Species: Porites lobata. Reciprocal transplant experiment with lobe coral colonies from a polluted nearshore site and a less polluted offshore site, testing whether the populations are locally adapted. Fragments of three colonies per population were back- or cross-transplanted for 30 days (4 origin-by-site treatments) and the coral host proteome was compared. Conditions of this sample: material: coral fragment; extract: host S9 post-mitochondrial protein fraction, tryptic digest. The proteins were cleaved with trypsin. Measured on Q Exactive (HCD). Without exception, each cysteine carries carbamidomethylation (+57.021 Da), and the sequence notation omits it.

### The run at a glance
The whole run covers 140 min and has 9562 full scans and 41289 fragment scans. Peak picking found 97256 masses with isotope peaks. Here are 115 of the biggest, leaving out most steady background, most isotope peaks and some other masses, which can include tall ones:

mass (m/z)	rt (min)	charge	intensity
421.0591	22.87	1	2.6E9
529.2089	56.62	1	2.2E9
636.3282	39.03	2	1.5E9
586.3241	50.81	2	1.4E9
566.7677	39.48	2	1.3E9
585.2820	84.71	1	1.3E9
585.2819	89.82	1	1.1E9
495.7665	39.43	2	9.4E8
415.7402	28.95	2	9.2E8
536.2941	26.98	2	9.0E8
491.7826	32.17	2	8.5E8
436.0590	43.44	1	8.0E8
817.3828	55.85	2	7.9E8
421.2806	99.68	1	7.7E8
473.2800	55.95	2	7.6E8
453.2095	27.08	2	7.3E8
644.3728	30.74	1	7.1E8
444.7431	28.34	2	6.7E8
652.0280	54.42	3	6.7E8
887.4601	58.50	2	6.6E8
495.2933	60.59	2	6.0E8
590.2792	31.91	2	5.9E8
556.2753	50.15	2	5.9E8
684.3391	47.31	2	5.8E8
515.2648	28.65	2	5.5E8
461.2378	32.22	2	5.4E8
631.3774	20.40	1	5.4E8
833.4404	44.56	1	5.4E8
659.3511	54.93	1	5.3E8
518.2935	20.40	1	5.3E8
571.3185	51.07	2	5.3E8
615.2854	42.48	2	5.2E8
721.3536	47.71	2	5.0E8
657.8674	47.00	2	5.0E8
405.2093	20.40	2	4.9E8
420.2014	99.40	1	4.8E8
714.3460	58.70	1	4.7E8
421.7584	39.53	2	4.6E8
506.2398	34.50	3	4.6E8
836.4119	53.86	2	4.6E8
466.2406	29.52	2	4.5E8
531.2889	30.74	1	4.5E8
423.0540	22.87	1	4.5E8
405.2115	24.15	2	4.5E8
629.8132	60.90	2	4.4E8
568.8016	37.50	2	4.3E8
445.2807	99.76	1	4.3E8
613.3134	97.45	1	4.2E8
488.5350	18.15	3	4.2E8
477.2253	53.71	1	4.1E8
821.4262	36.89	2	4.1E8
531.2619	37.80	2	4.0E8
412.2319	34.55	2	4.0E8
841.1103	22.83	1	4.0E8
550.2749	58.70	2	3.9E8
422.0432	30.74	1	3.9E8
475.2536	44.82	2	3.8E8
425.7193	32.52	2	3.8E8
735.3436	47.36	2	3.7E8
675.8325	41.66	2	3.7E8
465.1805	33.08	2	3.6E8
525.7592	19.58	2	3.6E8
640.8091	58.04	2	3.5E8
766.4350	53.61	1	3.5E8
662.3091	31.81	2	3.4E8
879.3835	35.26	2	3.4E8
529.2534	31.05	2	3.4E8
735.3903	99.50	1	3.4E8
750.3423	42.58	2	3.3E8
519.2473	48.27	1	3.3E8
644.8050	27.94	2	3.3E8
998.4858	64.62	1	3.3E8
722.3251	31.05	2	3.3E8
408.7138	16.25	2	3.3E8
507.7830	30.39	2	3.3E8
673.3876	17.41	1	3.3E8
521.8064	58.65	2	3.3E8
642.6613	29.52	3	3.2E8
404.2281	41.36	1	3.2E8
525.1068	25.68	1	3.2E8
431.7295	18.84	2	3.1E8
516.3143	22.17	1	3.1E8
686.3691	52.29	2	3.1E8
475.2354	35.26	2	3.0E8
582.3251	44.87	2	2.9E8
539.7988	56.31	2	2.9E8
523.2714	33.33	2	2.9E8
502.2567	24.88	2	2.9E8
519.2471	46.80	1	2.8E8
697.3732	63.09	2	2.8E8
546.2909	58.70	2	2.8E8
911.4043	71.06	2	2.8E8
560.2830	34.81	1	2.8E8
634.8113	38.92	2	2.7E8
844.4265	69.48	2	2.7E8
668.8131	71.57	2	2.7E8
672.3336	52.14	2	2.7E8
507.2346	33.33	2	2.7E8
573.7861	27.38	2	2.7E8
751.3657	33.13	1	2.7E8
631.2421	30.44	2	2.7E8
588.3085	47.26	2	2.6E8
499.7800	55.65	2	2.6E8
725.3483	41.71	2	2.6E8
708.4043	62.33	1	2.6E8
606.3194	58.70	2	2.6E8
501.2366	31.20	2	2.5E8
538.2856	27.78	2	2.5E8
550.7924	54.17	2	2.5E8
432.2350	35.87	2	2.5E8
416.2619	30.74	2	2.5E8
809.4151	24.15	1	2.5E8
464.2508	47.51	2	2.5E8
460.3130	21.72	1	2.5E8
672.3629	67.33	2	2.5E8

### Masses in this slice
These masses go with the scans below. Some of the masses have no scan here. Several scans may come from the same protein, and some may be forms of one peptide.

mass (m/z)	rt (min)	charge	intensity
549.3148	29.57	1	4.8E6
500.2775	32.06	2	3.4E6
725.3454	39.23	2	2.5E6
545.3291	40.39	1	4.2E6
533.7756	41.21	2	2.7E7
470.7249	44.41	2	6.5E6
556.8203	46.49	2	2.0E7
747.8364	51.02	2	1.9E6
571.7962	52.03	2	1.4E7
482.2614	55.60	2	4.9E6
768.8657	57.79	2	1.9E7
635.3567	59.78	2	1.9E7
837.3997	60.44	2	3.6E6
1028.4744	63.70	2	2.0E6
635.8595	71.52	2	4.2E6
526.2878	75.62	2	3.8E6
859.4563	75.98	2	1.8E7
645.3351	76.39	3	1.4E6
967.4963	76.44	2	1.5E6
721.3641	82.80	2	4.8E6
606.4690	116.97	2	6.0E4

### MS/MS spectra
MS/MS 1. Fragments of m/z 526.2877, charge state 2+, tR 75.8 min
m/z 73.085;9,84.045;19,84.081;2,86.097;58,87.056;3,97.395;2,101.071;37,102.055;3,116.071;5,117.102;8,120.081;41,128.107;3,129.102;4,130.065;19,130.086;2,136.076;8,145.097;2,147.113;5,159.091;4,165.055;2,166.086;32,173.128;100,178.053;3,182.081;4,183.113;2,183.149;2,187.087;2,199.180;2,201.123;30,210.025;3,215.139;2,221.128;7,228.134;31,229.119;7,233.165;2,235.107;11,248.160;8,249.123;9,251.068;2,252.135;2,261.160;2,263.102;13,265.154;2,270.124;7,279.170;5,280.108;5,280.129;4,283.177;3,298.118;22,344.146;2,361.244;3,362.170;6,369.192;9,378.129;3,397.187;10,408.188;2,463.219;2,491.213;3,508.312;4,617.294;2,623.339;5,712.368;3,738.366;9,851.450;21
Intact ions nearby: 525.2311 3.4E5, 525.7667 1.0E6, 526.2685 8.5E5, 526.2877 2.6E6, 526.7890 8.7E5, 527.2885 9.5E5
Peptide: SILDDFLTK - firm, 99%
Source protein: Aldehyde dehydrogenase domain-containing protein (PLOB_00047840, A0ABN8N1V2)
Assigned peaks:
ion	m/z
K-NH3 immonium	84.081
L/I immonium	86.097
F immonium	120.081
y1-H2O	129.102
y1-NH3	130.086
y1	147.113
a2	173.128
b2-H2O	183.113
b2	201.123
internal LT	215.139
internal LD	229.119
internal FL-CO	233.165
internal DF-CO	235.107
y2	248.160
internal FL	261.160
internal DF	263.102
internal LDD	344.146
y3	361.244
internal DDF	378.129
internal LDDF	491.213
y4	508.312
y5	623.339
y6	738.366
y7	851.450

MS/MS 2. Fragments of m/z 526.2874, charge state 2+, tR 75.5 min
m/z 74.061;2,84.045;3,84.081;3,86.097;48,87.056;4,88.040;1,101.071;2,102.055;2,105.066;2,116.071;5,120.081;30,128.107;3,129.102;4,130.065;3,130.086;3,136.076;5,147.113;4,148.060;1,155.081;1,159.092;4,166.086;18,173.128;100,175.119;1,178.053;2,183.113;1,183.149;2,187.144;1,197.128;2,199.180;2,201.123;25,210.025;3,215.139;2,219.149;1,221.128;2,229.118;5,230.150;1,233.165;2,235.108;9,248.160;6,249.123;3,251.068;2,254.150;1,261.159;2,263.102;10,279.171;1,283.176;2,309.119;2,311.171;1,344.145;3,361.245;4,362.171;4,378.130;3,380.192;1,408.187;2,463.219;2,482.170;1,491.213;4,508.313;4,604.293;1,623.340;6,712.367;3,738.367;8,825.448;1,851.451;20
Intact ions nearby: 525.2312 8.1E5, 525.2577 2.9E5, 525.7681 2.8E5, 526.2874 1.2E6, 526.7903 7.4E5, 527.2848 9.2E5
The same precursor as scan 1 and at about the same time. The peaks in common include scan 1's b2, y1, y2, y3, y4, y5, y6 and y7.
Peptide: SILDDFLTK - firm, 99%
Source protein: Aldehyde dehydrogenase domain-containing protein (PLOB_00047840, A0ABN8N1V2)
Assigned peaks:
ion	m/z
T immonium	74.061
K-NH3 immonium	84.081
L/I immonium	86.097
D immonium	88.040
F immonium	120.081
y1-H2O	129.102
y1-NH3	130.086
y1	147.113
a2	173.128
b2-H2O	183.113
internal LT-CO	187.144
internal LT-H2O	197.128
b2	201.123
internal LT	215.139
internal LD	229.118
y2-H2O	230.150
internal FL-CO	233.165
internal DF-CO	235.108
y2	248.160
internal FL	261.159
internal DF	263.102
internal LDD	344.145
y3	361.245
internal DDF	378.130
internal LDDF	491.213
y4	508.313
y5	623.340
y6	738.367
y7	851.451

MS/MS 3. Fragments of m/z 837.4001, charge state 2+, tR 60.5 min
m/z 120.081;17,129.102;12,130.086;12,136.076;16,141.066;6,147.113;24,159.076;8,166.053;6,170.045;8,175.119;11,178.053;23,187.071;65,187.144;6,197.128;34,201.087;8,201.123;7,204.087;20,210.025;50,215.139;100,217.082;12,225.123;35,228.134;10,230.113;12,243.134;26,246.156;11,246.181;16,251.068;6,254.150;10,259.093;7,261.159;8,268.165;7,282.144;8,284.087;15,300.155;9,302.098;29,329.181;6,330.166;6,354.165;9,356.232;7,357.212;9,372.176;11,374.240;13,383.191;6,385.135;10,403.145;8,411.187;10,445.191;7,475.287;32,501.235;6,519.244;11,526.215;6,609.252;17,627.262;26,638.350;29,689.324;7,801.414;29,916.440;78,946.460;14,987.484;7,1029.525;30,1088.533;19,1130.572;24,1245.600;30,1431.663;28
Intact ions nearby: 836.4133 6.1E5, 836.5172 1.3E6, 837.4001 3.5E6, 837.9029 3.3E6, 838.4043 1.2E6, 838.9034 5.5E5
Peptide: ELGEDTIDYYTQVK - firm, 99%
Source protein: Aldehyde dehydrogenase domain-containing protein (PLOB_00047840, A0ABN8N1V2)
Assigned peaks:
ion	m/z
y1-H2O	129.102
y1-NH3	130.086
Y immonium	136.076
y1	147.113
internal GE-CO	159.076
internal GE	187.071
a2	215.139
internal DT	217.082
b2-H2O	225.123
internal QV	228.134
internal TQ	230.113
b2	243.134
y2	246.181
b3-H2O	282.144
internal GED-H2O	284.087
b3	300.155
internal GED	302.098
internal TQV	329.181
internal DTI	330.166
y3-H2O	356.232
y3-NH3	357.212
y3	374.240
internal GEDT	403.145
b4-H2O	411.187
internal DTID	445.191
y4	475.287
b5-H2O	526.215
b6-H2O	627.262
y5	638.350
y6	801.414
y7	916.440
y8	1029.525
y9	1130.572
y10	1245.600
y12	1431.663

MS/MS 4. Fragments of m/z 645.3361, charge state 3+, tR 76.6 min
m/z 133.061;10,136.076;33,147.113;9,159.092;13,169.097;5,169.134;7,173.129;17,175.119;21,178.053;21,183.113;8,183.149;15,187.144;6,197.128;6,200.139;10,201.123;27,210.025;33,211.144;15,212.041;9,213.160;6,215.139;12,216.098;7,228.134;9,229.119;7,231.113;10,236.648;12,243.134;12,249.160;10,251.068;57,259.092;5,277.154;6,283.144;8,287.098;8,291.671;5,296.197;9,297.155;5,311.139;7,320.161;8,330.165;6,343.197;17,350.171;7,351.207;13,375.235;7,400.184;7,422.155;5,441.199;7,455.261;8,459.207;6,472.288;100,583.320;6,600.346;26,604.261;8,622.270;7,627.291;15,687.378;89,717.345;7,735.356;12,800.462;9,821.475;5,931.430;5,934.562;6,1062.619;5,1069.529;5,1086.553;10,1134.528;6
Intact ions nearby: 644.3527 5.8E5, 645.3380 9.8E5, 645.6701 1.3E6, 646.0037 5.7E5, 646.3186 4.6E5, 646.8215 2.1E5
Peptide: ISLEEYLGDNLSQPSLR - firm, 99%
Source protein: EF-hand domain-containing protein (PLOB_00000802, A0ABN8N4W8)
Assigned peaks:
ion	m/z
Y immonium	136.076
a2	173.129
y1	175.119
b2-H2O	183.113
b2	201.123
internal LE-CO	215.139
internal SQ	216.098
y4-NH3++	228.134
y4++	236.648
internal LE	243.134
internal YL-CO	249.160
internal EE	259.092
internal YL	277.154
internal GDN	287.098
y5-H2O++	291.671
b3-H2O	296.197
internal SLE	330.165
y3	375.235
internal LGDN	400.184
internal EEY	422.155
y4-NH3	455.261
internal SLEE	459.207
y4	472.288
y5-NH3	583.320
y5	600.346
y6	687.378
b6-H2O	717.345
b6	735.356
y7	800.462
y10-NH3	1069.529
y10	1086.553
b10	1134.528

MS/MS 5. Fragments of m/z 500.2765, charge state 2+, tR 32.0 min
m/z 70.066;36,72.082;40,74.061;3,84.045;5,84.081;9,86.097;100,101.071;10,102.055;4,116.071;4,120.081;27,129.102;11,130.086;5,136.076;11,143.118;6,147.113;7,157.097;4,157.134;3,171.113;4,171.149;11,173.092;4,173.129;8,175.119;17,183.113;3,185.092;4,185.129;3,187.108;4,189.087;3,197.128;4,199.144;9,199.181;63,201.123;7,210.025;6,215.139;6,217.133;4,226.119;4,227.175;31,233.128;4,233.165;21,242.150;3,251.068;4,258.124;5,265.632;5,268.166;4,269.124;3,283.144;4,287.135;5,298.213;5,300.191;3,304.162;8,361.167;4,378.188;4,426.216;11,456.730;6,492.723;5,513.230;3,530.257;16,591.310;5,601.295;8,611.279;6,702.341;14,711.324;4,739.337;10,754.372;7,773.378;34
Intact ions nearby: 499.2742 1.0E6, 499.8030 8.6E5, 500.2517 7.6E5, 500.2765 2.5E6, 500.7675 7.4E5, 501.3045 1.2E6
Peptide: LLATAPEER - firm, 99%
Source protein: UTP--glucose-1-phosphate uridylyltransferase (PLOB_00046257, A0ABN8PSH4)
Assigned peaks:
ion	m/z
P immonium	70.066
T immonium	74.061
E-H2O immonium	84.045
L/I immonium	86.097
E immonium	102.055
internal LA-CO	157.134
internal AT	173.092
y1	175.119
internal LA	185.129
a2	199.181
b2	227.175
y4++	265.632
y2-NH3	287.135
b3	298.213
y2	304.162
y7-H2O++	378.188
y4-NH3	513.230
y4	530.257
y5	601.295
y6	702.341
y7	773.378

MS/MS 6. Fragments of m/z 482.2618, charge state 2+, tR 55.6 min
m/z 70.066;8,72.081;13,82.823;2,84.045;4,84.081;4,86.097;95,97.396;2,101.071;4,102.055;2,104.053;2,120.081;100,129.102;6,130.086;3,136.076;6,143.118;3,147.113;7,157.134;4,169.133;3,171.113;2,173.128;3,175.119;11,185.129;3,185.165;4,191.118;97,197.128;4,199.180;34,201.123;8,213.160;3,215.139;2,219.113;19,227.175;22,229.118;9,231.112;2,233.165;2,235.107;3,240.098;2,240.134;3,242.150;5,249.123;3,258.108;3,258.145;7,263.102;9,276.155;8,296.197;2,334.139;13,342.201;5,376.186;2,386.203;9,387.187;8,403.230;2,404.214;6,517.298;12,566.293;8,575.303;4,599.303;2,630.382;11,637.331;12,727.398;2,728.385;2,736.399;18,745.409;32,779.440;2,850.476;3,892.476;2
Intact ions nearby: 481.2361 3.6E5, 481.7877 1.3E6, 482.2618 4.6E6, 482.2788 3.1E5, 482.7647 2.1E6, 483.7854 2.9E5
Peptide: AFDLLQEK - firm, 99%
Source protein: Tetraspanin (PLOB_00030644, A0ABN8S4A3)
Assigned peaks:
ion	m/z
E-H2O immonium	84.045
K-NH3 immonium	84.081
L/I immonium	86.097
Q immonium	101.071
E immonium	102.055
F immonium	120.081
y1-H2O	129.102
y1-NH3	130.086
y1	147.113
a2	191.118
internal LL-CO	199.180
internal DL-CO	201.123
b2	219.113
internal LL	227.175
internal DL	229.118
internal FD-CO	235.107
internal QE-H2O	240.098
internal LQ	242.150
internal QE	258.108
y2-H2O	258.145
internal FD	263.102
y2	276.155
b3	334.139
internal DLL	342.201
internal FDL	376.186
y3-H2O	386.203
y3-NH3	387.187
y3	404.214
y4	517.298
y5	630.382
y6-H2O	727.398
y6-NH3	728.385
y6	745.409
y7	892.476

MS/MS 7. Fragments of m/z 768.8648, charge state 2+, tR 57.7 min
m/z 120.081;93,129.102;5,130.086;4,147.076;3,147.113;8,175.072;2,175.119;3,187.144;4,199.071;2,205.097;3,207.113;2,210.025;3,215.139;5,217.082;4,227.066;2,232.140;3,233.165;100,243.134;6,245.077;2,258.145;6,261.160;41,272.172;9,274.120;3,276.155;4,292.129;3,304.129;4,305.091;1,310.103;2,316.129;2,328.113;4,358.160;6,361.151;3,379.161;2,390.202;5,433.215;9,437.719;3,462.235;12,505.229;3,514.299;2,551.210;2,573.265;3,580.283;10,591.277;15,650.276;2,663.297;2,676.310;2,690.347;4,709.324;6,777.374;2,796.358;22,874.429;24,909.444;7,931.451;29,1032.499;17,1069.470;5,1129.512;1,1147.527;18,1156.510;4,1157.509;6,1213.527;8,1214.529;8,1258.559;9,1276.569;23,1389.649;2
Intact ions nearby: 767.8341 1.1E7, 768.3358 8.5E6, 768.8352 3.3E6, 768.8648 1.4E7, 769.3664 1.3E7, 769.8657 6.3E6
Peptide: FLEDTGPSVEWEK - firm, 99%
Source protein: UTP--glucose-1-phosphate uridylyltransferase (PLOB_00046257, A0ABN8PSH4)
Assigned peaks:
ion	m/z
F immonium	120.081
y1-H2O	129.102
y1-NH3	130.086
y1	147.113
internal DT-H2O	199.071
internal LE-CO	215.139
internal DT	217.082
internal ED-H2O	227.066
a2	233.165
internal LE	243.134
internal ED	245.077
y2-H2O	258.145
b2	261.160
y2	276.155
internal EW	316.129
internal LED	358.160
b3	390.202
y7++	437.719
y3	462.235
b4	505.229
y4-H2O	573.265
y4	591.277
b6	663.297
y5	690.347
y6	777.374
y7	874.429
y8	931.451
y9	1032.499
y10-H2O	1129.512
y10	1147.527
y11-H2O	1258.559
y11	1276.569
y12	1389.649
Likely also present: SSFGSCLSEFSNGR [z=2] - b2 175.072, y1 175.119, y2 232.140, b4 379.161, y4 433.215, y5 580.283, y6 709.324, y7 796.358, y8 909.444, y9 1069.470, y10 1156.510, y11 1213.527

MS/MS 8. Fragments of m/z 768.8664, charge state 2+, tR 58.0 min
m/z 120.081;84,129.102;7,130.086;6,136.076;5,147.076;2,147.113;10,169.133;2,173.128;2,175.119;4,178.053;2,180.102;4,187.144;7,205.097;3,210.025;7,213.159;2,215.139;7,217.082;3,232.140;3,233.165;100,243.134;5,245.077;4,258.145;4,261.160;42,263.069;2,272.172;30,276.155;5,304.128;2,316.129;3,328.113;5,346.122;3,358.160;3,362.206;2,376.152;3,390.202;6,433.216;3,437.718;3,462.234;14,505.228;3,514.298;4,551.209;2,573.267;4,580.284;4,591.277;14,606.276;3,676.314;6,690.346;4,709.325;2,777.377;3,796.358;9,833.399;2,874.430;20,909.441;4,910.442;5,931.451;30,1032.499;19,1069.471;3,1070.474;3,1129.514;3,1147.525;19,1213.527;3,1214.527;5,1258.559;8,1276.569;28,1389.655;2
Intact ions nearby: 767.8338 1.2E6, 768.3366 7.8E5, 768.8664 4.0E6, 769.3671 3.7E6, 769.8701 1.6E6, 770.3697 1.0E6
The same precursor as scan 7 and at about the same time. Recurring here: scan 7's y6, y7, y7++, y8, y9, y10, y11 and y12.
Peptide: FLEDTGPSVEWEK - firm, 99%
Source protein: UTP--glucose-1-phosphate uridylyltransferase (PLOB_00046257, A0ABN8PSH4)
Assigned peaks:
ion	m/z
F immonium	120.081
y1-H2O	129.102
y1-NH3	130.086
y1	147.113
internal LE-CO	215.139
internal DT	217.082
a2	233.165
internal LE	243.134
internal ED	245.077
y2-H2O	258.145
b2	261.160
y2	276.155
internal EW	316.129
internal EDT-H2O	328.113
internal EDT	346.122
internal LED	358.160
a3	362.206
b3	390.202
y7++	437.718
y3	462.234
b4	505.228
y4-H2O	573.267
y4	591.277
b5	606.276
y5	690.346
y6	777.377
y7	874.430
y8	931.451
y9	1032.499
y10-H2O	1129.514
y10	1147.525
y11-H2O	1258.559
y11	1276.569
y12	1389.655
Likely also present: SSFGSCLSEFSNGR [z=2] - y1 175.119, y2 232.140, y4 433.216, y5 580.284, y6 709.325, y7 796.358, y8 909.441, y9 1069.471, y11 1213.527

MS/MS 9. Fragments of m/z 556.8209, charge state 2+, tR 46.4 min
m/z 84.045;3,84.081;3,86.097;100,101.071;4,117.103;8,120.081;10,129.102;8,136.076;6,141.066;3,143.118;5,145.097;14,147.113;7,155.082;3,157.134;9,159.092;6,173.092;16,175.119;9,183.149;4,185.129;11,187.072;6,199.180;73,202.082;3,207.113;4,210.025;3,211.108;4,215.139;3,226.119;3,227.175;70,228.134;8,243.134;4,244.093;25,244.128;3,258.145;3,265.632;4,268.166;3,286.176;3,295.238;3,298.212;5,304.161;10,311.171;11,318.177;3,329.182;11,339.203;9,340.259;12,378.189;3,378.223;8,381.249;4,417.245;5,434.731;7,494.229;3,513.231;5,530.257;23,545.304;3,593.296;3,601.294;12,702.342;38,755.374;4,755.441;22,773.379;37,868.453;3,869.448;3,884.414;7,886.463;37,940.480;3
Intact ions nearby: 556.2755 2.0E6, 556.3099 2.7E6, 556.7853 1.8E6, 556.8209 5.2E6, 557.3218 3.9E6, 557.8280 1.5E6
Against scan 5, the neutral mass is about 113.09 Da heavier. The peaks in common include scan 5's b2, y1, y2, y4, y5, y6 and y7.
Peptide: LLLATAPEER - firm, 99%
Source protein: UTP--glucose-1-phosphate uridylyltransferase (PLOB_00046257, A0ABN8PSH4)
Assigned peaks:
ion	m/z
E-H2O immonium	84.045
L/I immonium	86.097
internal AT-CO	145.097
internal AT-H2O	155.082
internal LA-CO	157.134
internal AT	173.092
y1	175.119
internal LA	185.129
a2	199.180
internal ATA-H2O	226.119
b2	227.175
internal ATA	244.128
internal LAT-H2O	268.166
internal LAT	286.176
internal LLA	298.212
y2	304.161
b3	340.259
y7-H2O++	378.189
y8-H2O++	434.731
y4-NH3	513.231
y4	530.257
y5	601.294
y6	702.342
y7-H2O	755.374
y7	773.379
y8-H2O	868.453
y8	886.463

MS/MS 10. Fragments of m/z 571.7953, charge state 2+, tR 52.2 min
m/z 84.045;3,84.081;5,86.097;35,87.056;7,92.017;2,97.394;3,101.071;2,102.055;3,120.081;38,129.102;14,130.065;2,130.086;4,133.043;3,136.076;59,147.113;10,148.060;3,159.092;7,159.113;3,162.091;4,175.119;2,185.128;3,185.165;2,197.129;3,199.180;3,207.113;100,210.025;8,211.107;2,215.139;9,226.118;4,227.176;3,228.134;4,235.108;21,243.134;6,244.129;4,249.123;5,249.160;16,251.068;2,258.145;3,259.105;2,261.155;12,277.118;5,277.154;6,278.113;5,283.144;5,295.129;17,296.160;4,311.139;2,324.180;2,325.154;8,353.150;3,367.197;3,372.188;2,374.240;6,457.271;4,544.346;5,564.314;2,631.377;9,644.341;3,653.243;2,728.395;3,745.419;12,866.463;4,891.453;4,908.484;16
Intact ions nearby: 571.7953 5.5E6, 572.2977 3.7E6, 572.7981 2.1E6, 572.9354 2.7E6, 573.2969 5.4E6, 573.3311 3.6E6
Peptide: SFYNSGLLNK - firm, 99%
Source protein: UTP--glucose-1-phosphate uridylyltransferase (PLOB_00046257, A0ABN8PSH4)
Assigned peaks:
ion	m/z
K-NH3 immonium	84.081
L/I immonium	86.097
N immonium	87.056
F immonium	120.081
y1-H2O	129.102
y1-NH3	130.086
Y immonium	136.076
y1	147.113
internal LL-CO	199.180
a2	207.113
internal LL	227.176
internal LN	228.134
b2	235.108
y2-NH3	244.129
internal SGL	258.145
internal NSG	259.105
y2	261.155
internal YN	278.113
internal FY-CO	283.144
internal FY	311.139
internal NSGL	372.188
y3	374.240
y5	544.346
y6	631.377
y7-NH3	728.395
y7	745.419
y8-NH3	891.453
y8	908.484

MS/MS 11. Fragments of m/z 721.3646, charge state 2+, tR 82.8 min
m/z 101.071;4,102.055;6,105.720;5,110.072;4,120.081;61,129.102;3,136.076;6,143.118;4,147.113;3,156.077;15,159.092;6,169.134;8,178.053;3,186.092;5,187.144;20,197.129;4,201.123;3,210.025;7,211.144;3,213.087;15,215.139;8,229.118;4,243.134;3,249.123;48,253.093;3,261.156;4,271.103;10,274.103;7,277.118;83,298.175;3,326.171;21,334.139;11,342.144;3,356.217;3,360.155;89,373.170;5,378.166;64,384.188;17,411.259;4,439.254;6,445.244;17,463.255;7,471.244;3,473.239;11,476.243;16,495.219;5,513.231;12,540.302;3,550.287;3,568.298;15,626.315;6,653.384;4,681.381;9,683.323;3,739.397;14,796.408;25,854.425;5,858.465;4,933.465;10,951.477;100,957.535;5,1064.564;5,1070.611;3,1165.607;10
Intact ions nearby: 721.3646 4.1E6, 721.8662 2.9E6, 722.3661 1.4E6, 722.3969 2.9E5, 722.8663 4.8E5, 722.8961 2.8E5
Peptide: FETIPDLLELDH - firm, 99%
Source protein: UTP--glucose-1-phosphate uridylyltransferase (PLOB_00046257, A0ABN8PSH4)
Assigned peaks:
ion	m/z
E immonium	102.055
H immonium	110.072
F immonium	120.081
y1	156.077
internal TI-CO	187.144
internal TI-H2O	197.129
internal DL-CO	201.123
internal IP	211.144
internal PD	213.087
internal TI	215.139
internal DL	229.118
internal LE	243.134
a2	249.123
y2-H2O	253.093
y2	271.103
b2	277.118
internal IPD	326.171
internal LLE	356.217
b3-H2O	360.155
b3	378.166
y3	384.188
internal IPDL	439.254
internal DLLE	471.244
b4-H2O	473.239
y8++	476.243
y4-H2O	495.219
y4	513.231
internal PDLLE	568.298
y5	626.315
internal PDLLEL	681.381
y6	739.397
y7	854.425
y8-H2O	933.465
y8	951.477
y9	1064.564
y10	1165.607

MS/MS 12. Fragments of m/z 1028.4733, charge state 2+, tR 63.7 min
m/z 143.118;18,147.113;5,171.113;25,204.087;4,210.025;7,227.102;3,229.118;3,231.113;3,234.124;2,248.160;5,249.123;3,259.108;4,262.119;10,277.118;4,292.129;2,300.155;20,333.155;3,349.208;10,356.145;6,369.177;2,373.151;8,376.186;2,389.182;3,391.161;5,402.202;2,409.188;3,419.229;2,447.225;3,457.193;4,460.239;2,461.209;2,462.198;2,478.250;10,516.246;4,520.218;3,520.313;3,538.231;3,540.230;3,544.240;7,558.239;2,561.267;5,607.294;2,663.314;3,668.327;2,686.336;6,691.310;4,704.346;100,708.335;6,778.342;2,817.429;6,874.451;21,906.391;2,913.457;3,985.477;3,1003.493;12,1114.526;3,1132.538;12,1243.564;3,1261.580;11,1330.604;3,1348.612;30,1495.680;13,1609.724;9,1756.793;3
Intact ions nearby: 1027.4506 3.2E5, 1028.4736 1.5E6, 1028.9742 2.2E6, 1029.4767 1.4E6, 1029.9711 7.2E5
Peptide: AVEFNFSEEEGLPEETTK - firm, 99%
Source protein: EF-hand domain-containing protein (PLOB_00000802, A0ABN8N4W8)
Assigned peaks:
ion	m/z
a2	143.118
y1	147.113
b2	171.113
internal PE	227.102
internal VE	229.118
internal FN-CO	234.124
y2	248.160
internal EF-CO	249.123
internal EF-H2O	259.108
internal FN	262.119
internal EF	277.118
b3	300.155
y3	349.208
internal PEE	356.145
internal EFN-H2O	373.151
internal VEF	376.186
internal EFN	391.161
internal FNF	409.188
a4	419.229
b4	447.225
internal PEET	457.193
y4-H2O	460.239
y4	478.250
internal EFNF	538.231
b5-NH3	544.240
internal PEETT	558.239
b5	561.267
y5	607.294
y6-H2O	686.336
b6-NH3	691.310
y6	704.346
b6	708.335
b7-NH3	778.342
y7	817.429
y8	874.451
b8-H2O	906.391
y9-H2O	985.477
y9	1003.493
y10-H2O	1114.526
y10	1132.538
y11-H2O	1243.564
y11	1261.580
y12-H2O	1330.604
y12	1348.612
y13	1495.680
y14	1609.724
y15	1756.793

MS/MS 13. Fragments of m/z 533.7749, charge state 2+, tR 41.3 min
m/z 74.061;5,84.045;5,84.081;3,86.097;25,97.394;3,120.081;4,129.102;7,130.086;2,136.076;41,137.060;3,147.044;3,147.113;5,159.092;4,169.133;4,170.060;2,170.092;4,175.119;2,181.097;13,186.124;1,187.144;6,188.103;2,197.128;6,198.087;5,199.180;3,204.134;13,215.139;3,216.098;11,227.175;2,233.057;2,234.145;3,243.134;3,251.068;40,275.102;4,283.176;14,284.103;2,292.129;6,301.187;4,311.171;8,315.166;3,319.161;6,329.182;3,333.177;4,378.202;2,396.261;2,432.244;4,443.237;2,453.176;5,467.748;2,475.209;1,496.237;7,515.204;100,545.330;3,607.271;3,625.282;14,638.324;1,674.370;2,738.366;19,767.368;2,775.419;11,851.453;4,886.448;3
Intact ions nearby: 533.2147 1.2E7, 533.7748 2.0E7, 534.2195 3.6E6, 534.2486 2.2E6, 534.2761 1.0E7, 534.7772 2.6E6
Peptide: GGTLIEYEGK - firm, 99%
Source protein: UTP--glucose-1-phosphate uridylyltransferase (PLOB_00046257, A0ABN8PSH4)
Assigned peaks:
ion	m/z
T immonium	74.061
E-H2O immonium	84.045
K-NH3 immonium	84.081
L/I immonium	86.097
y1-H2O	129.102
y1-NH3	130.086
Y immonium	136.076
y1	147.113
y2-H2O	186.124
a3	188.103
b3-H2O	198.087
y2	204.134
b3	216.098
a4	301.187
b4-H2O	311.171
y3-H2O	315.166
b4	329.182
y3	333.177
y8-H2O++	467.748
y4	496.237
y5-H2O	607.271
y5	625.282
y6	738.366
y7	851.453

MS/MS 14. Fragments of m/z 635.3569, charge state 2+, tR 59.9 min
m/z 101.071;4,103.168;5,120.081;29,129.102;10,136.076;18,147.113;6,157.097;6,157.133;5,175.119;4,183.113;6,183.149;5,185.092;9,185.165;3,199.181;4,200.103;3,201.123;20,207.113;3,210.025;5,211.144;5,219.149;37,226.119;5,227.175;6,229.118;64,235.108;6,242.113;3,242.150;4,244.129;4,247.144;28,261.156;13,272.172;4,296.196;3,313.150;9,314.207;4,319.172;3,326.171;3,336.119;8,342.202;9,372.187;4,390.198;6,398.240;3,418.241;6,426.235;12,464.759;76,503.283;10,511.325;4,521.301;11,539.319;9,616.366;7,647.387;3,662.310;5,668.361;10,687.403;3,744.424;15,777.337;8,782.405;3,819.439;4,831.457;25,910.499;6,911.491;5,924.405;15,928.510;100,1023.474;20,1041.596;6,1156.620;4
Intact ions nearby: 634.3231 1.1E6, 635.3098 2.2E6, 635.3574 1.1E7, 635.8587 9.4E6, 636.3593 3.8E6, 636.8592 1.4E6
Peptide: IDIPSGALLENK - firm, 99%
Source protein: UTP--glucose-1-phosphate uridylyltransferase (PLOB_00046257, A0ABN8PSH4)
Assigned peaks:
ion	m/z
y1-H2O	129.102
y1	147.113
internal PS-CO	157.097
internal IP-CO	183.149
internal PS	185.092
internal LL-CO	199.181
a2	201.123
internal IP	211.144
internal LL	227.175
b2	229.118
internal PSG	242.113
internal GAL	242.150
y2-NH3	244.129
y2	261.156
internal PSGA	313.150
a3	314.207
internal DIP	326.171
b3	342.202
y3-H2O	372.187
y3	390.198
internal PSGAL	426.235
y9++	464.759
y4	503.283
y10++	521.301
internal PSGALL	539.319
y5	616.366
y6	687.403
y7	744.424
y8	831.457
y9-H2O	910.499
y9-NH3	911.491
y9	928.510
y10	1041.596
y11	1156.620

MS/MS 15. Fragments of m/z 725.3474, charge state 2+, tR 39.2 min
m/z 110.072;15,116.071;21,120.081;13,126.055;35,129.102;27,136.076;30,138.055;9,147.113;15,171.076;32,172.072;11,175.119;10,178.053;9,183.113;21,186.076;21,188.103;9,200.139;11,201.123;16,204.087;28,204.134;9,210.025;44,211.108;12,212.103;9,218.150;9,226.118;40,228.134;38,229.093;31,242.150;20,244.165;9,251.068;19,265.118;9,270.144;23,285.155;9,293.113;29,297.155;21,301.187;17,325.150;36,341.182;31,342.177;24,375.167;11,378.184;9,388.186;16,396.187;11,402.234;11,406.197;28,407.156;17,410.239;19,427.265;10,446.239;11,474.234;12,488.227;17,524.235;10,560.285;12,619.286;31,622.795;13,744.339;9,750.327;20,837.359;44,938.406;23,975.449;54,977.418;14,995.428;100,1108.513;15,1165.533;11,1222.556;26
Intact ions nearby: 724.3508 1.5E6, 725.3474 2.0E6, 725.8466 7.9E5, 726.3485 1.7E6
Peptide: LNGGLGTSMGCTGPK - firm, 99%
Source protein: UTP--glucose-1-phosphate uridylyltransferase (PLOB_00046257, A0ABN8PSH4)
Assigned peaks:
ion	m/z
y1-H2O	129.102
y1	147.113
a2	200.139
b2-NH3	211.108
b2	228.134
internal NGG	229.093
y2	244.165
b3	285.155
y3	301.187
b4-NH3	325.150
b4	342.177
y4	402.234
y6	619.286
y7	750.327
y8	837.359
y9	938.406
y10-H2O	977.418
y10	995.428
y11	1108.513
y12	1165.533
y13	1222.556

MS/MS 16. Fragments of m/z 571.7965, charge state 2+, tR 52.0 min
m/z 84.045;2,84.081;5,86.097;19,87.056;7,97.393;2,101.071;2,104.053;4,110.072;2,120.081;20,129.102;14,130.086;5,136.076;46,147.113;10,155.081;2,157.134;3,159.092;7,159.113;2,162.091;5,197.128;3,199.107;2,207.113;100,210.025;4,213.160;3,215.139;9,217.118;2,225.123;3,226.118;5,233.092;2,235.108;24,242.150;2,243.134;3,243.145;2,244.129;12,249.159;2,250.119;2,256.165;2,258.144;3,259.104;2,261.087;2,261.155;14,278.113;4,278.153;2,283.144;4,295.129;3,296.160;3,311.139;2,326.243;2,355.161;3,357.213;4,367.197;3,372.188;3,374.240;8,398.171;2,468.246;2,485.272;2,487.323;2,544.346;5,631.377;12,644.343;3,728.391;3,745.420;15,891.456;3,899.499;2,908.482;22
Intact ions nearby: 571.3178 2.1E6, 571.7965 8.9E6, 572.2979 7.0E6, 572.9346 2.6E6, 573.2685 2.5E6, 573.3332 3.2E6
Same precursor as scan 10 and at about the same time. Recurring here: scan 10's b2, y1, y2, y3, y5, y6, y7 and y8.
Peptide: SFYNSGLLNK - firm, 99%
Source protein: UTP--glucose-1-phosphate uridylyltransferase (PLOB_00046257, A0ABN8PSH4)
Assigned peaks:
ion	m/z
K-NH3 immonium	84.081
L/I immonium	86.097
N immonium	87.056
F immonium	120.081
y1-H2O	129.102
y1-NH3	130.086
Y immonium	136.076
y1	147.113
a2	207.113
b2	235.108
y2-H2O	243.145
y2-NH3	244.129
internal YN-CO	250.119
internal SGL	258.144
internal NSG	259.104
y2	261.155
internal YN	278.113
internal FY-CO	283.144
internal FY	311.139
y3-NH3	357.213
internal NSGL	372.188
y3	374.240
b3	398.171
y4	487.323
y5	544.346
y6	631.377
y7-NH3	728.391
y7	745.420
y8-NH3	891.456
y8	908.482

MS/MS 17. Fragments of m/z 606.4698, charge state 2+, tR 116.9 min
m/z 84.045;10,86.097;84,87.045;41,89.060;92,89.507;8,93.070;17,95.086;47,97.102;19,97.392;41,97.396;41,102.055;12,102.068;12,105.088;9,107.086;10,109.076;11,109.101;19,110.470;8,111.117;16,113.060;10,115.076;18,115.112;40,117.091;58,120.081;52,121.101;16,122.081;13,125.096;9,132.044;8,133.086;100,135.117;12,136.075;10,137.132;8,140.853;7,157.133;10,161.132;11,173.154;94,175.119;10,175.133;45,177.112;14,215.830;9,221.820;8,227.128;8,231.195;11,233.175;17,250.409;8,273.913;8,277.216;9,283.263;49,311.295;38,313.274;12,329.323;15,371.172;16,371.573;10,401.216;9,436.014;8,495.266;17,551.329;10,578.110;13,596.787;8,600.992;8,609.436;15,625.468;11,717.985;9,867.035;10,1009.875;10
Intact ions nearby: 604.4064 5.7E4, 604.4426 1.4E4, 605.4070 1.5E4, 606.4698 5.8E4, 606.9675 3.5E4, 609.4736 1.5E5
Peptide: not identified

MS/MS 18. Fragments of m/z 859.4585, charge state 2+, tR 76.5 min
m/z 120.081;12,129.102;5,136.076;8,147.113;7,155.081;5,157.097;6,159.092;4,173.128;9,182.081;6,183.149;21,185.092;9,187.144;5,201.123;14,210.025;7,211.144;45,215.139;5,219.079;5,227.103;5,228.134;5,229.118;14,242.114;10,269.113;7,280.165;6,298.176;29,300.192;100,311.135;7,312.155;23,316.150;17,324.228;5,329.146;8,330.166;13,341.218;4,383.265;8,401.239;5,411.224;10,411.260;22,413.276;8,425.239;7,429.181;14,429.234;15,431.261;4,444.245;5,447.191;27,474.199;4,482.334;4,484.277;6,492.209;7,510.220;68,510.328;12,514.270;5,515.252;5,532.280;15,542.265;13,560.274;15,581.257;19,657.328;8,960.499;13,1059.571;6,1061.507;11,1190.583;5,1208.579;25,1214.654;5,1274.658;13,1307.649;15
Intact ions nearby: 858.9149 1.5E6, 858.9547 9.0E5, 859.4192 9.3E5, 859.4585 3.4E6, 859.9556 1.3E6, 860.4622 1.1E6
Peptide: SPLLVFSDADLENAVK - good, 90%
Source protein: Aldehyde dehydrogenase domain-containing protein (PLOB_00047840, A0ABN8N1V2)
Assigned peaks:
ion	m/z
F immonium	120.081
y1-H2O	129.102
y1	147.113
a2	157.097
b2	185.092
b3-H2O	280.165
b3	298.176
y3-NH3	300.192
internal PLL	324.228
a4	383.265
b4	411.260
y4	431.261
a5	482.334
b5	510.328
y10	1061.507
y11	1208.579
y12	1307.649

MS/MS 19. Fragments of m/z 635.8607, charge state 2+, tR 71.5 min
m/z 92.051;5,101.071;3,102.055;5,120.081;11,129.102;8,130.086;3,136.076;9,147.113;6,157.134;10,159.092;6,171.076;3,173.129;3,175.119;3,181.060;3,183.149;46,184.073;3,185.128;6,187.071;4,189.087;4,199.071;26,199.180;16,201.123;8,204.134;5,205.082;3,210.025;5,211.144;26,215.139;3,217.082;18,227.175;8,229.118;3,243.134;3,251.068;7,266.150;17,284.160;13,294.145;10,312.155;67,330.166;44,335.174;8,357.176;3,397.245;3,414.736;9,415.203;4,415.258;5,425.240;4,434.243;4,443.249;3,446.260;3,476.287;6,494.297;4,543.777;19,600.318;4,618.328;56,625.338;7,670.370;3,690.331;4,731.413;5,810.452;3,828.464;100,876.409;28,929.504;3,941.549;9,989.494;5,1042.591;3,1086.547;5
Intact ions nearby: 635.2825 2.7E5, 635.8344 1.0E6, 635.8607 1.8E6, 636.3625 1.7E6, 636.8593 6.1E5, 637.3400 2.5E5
Peptide: ESLLPLPSVMGK - firm, 99%
Source protein: UTP--glucose-1-phosphate uridylyltransferase (PLOB_00046257, A0ABN8PSH4)
Assigned peaks:
ion	m/z
a1	102.055
y1-H2O	129.102
y1-NH3	130.086
y1	147.113
internal SL-CO	173.129
internal LP-CO	183.149
a2	189.087
b2-H2O	199.071
internal LL-CO	199.180
internal SL	201.123
y2	204.134
internal LP	211.144
b2	217.082
internal LL	227.175
internal PSV-H2O	266.150
internal PSV	284.160
b3-H2O	312.155
b3	330.166
y3	335.174
internal LPSV	397.245
y8++	414.736
internal PSVM	415.203
a4	415.258
b4-H2O	425.240
y4	434.243
b4	443.249
internal PLPSV	494.297
y6-H2O	600.318
y6	618.328
internal PLPSVM	625.338
y7	731.413
y8-H2O	810.452
y8	828.464
y9	941.549
Likely also present: LAPIWDELGEK [z=2] - b2 185.128, y4 446.260, y6 690.331, y7 876.409, y8 989.494, y9 1086.547

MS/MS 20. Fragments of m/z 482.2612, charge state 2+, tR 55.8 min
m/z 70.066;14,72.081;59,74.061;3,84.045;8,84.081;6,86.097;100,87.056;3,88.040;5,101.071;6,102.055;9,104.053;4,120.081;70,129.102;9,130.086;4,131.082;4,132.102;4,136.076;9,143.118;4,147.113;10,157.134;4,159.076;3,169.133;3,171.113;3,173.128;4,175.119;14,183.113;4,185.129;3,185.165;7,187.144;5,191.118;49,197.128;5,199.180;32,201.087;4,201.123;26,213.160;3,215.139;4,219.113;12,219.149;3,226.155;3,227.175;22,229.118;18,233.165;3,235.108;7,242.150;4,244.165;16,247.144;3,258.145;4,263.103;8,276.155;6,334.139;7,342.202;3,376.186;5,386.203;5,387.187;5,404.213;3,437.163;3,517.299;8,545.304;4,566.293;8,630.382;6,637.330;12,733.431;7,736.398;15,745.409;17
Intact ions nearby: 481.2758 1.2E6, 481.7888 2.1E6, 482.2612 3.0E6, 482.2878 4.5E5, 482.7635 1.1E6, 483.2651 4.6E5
Same precursor as scan 6 and at about the same time. Shared peaks include that scan's b2, b3, y1, y2, y3, y4, y5 and y6.
Peptide: AFDLLQEK - firm, 99%
Source protein: Tetraspanin (PLOB_00030644, A0ABN8S4A3)
Assigned peaks:
ion	m/z
E-H2O immonium	84.045
K-NH3 immonium	84.081
L/I immonium	86.097
D immonium	88.040
Q immonium	101.071
E immonium	102.055
F immonium	120.081
y1-H2O	129.102
y1-NH3	130.086
y1	147.113
a2	191.118
internal LL-CO	199.180
internal DL-CO	201.123
b2	219.113
internal LL	227.175
internal DL	229.118
internal FD-CO	235.108
internal LQ	242.150
y2-H2O	258.145
internal FD	263.103
y2	276.155
b3	334.139
internal DLL	342.202
internal FDL	376.186
y3-H2O	386.203
y3-NH3	387.187
y3	404.213
y4	517.299
y5	630.382
y6	745.409

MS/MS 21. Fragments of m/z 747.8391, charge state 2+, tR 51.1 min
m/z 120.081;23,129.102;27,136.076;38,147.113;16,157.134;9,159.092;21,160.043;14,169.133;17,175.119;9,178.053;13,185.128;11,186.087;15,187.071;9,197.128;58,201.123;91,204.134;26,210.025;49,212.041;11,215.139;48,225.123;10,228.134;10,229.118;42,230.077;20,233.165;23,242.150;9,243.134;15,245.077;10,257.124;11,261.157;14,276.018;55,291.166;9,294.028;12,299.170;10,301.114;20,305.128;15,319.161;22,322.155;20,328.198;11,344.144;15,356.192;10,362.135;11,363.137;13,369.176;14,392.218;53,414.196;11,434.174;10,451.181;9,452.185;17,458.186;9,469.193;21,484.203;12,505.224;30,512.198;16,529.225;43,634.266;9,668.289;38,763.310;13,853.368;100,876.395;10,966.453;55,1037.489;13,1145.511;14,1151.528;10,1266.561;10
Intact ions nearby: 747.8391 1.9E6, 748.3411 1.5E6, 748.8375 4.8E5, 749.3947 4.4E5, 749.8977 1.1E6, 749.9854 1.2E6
Peptide: DLDNALGQYGEDGK - firm, 99%
Source protein: Tetraspanin (PLOB_00030644, A0ABN8S4A3)
Assigned peaks:
ion	m/z
y1-H2O	129.102
Y immonium	136.076
y1	147.113
internal AL-CO	157.134
internal AL	185.128
internal NA	186.087
internal GE	187.071
a2	201.123
y2	204.134
b2	229.118
internal DN	230.077
internal ALG	242.150
internal ED	245.077
internal NAL	299.170
internal DNA	301.114
y3	319.161
b3	344.144
internal NALG	356.192
internal LDNA	414.196
b4	458.186
y5	505.224
b5-NH3	512.198
b5	529.225
y6	668.289
y8	853.368
y9	966.453
y10	1037.489
y11	1151.528
y12	1266.561

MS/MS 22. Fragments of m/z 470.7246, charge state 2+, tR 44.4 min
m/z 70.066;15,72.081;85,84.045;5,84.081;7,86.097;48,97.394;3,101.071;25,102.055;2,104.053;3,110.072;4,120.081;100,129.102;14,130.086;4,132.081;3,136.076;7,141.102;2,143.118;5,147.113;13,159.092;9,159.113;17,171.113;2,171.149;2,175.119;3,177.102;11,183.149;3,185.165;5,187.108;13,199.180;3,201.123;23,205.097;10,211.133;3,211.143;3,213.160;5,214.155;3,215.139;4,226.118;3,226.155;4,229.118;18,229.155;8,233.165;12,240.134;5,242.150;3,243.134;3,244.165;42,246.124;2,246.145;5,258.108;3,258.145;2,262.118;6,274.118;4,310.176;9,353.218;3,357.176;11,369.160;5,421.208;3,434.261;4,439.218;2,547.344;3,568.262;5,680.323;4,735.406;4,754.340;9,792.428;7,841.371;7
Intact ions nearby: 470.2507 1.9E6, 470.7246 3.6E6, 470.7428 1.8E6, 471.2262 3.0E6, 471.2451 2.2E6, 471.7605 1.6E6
Peptide: VSWEEYK - firm, 99%
Source protein: EF-hand domain-containing protein (PLOB_00000802, A0ABN8N4W8)
Assigned peaks:
ion	m/z
V immonium	72.081
E-H2O immonium	84.045
K-NH3 immonium	84.081
E immonium	102.055
y1-H2O	129.102
y1-NH3	130.086
Y immonium	136.076
y1	147.113
W immonium	159.092
a2	159.113
b2	187.108
y2	310.176
y5-NH3++	369.160
y3-H2O	421.208
y3	439.218
y4	568.262
y5	754.340
y6	841.371

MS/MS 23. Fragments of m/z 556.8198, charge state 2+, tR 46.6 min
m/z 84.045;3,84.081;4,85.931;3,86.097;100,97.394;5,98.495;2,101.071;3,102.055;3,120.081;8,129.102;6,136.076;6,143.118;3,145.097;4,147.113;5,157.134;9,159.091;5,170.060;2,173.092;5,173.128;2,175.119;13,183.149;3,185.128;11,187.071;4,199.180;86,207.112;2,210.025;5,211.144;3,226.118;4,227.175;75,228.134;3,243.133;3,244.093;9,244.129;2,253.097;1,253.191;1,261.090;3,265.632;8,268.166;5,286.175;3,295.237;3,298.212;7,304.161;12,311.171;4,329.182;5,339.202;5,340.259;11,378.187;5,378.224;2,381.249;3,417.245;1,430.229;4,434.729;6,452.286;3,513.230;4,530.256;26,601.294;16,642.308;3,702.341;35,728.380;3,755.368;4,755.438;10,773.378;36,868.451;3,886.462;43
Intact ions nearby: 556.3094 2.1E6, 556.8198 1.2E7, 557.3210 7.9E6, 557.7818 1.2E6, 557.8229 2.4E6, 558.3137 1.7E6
The same precursor as scan 9 and at about the same time. Shared peaks include scan 9's b3, y1, y2, y4, y5, y6, y7 and y8.
Peptide: LLLATAPEER - firm, 99%
Source protein: UTP--glucose-1-phosphate uridylyltransferase (PLOB_00046257, A0ABN8PSH4)
Assigned peaks:
ion	m/z
E-H2O immonium	84.045
L/I immonium	86.097
E immonium	102.055
internal AT-CO	145.097
internal LA-CO	157.134
internal AT	173.092
y1	175.119
internal LA	185.128
a2	199.180
internal ATA-H2O	226.118
b2	227.175
internal ATA	244.129
internal LAT-H2O	268.166
internal LAT	286.175
internal LLA	298.212
y2	304.161
b3	340.259
y7-H2O++	378.187
y8-H2O++	434.729
y4-NH3	513.230
y4	530.256
y5	601.294
y6	702.341
y7-H2O	755.368
y7	773.378
y8-H2O	868.451
y8	886.462

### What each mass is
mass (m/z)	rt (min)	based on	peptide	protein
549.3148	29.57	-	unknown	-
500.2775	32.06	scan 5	LLATAPEER	UTP--glucose-1-phosphate uridylyltransferase (A0ABN8PSH4)
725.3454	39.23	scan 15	LNGGLGTSMGCTGPK	UTP--glucose-1-phosphate uridylyltransferase (A0ABN8PSH4)
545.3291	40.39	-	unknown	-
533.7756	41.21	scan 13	GGTLIEYEGK	UTP--glucose-1-phosphate uridylyltransferase (A0ABN8PSH4)
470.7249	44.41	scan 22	VSWEEYK	EF-hand domain-containing protein (A0ABN8N4W8)
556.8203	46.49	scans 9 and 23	LLLATAPEER	UTP--glucose-1-phosphate uridylyltransferase (A0ABN8PSH4)
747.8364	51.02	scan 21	DLDNALGQYGEDGK	Tetraspanin (A0ABN8S4A3)
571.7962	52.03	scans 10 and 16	SFYNSGLLNK	UTP--glucose-1-phosphate uridylyltransferase (A0ABN8PSH4)
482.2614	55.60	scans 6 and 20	AFDLLQEK	Tetraspanin (A0ABN8S4A3)
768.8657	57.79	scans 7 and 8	FLEDTGPSVEWEK	UTP--glucose-1-phosphate uridylyltransferase (A0ABN8PSH4)
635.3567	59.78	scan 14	IDIPSGALLENK	UTP--glucose-1-phosphate uridylyltransferase (A0ABN8PSH4)
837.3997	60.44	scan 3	ELGEDTIDYYTQVK	Aldehyde dehydrogenase domain-containing protein (A0ABN8N1V2)
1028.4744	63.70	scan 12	AVEFNFSEEEGLPEETTK	EF-hand domain-containing protein (A0ABN8N4W8)
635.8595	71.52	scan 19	ESLLPLPSVMGK	UTP--glucose-1-phosphate uridylyltransferase (A0ABN8PSH4)
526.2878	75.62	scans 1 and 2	SILDDFLTK	Aldehyde dehydrogenase domain-containing protein (A0ABN8N1V2)
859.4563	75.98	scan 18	SPLLVFSDADLENAVK	Aldehyde dehydrogenase domain-containing protein (A0ABN8N1V2)
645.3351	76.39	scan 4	ISLEEYLGDNLSQPSLR	EF-hand domain-containing protein (A0ABN8N4W8)
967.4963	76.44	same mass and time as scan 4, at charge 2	ISLEEYLGDNLSQPSLR	EF-hand domain-containing protein (A0ABN8N4W8)
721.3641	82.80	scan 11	FETIPDLLELDH	UTP--glucose-1-phosphate uridylyltransferase (A0ABN8PSH4)
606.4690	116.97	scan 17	unknown	-

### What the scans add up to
- Scans 1, 2, 3 and 18: 3 peptides of Aldehyde dehydrogenase domain-containing protein (PLOB_00047840, A0ABN8N1V2). These scans cover residues 288-303, 328-336 and 497-510 of its 523 residues.
- Scans 4, 12 and 22: 3 peptides of EF-hand domain-containing protein (PLOB_00000802, A0ABN8N4W8). These scans cover residues 127-151 and 212-228 of its 311 residues.
- Scans 5, 7, 8, 9, 10, 11, 13, 14, 15, 16, 19 and 23: 9 peptides of UTP--glucose-1-phosphate uridylyltransferase (PLOB_00046257, A0ABN8PSH4). These scans cover residues 57-66, 84-96, 131-145, 217-228, 248-257, 307-316, 462-473 and 502-513 of its 524 residues.
- Scans 6, 20 and 21: 2 peptides of Tetraspanin (PLOB_00030644, A0ABN8S4A3). These scans cover residues 118-131 and 137-144 of its 242 residues.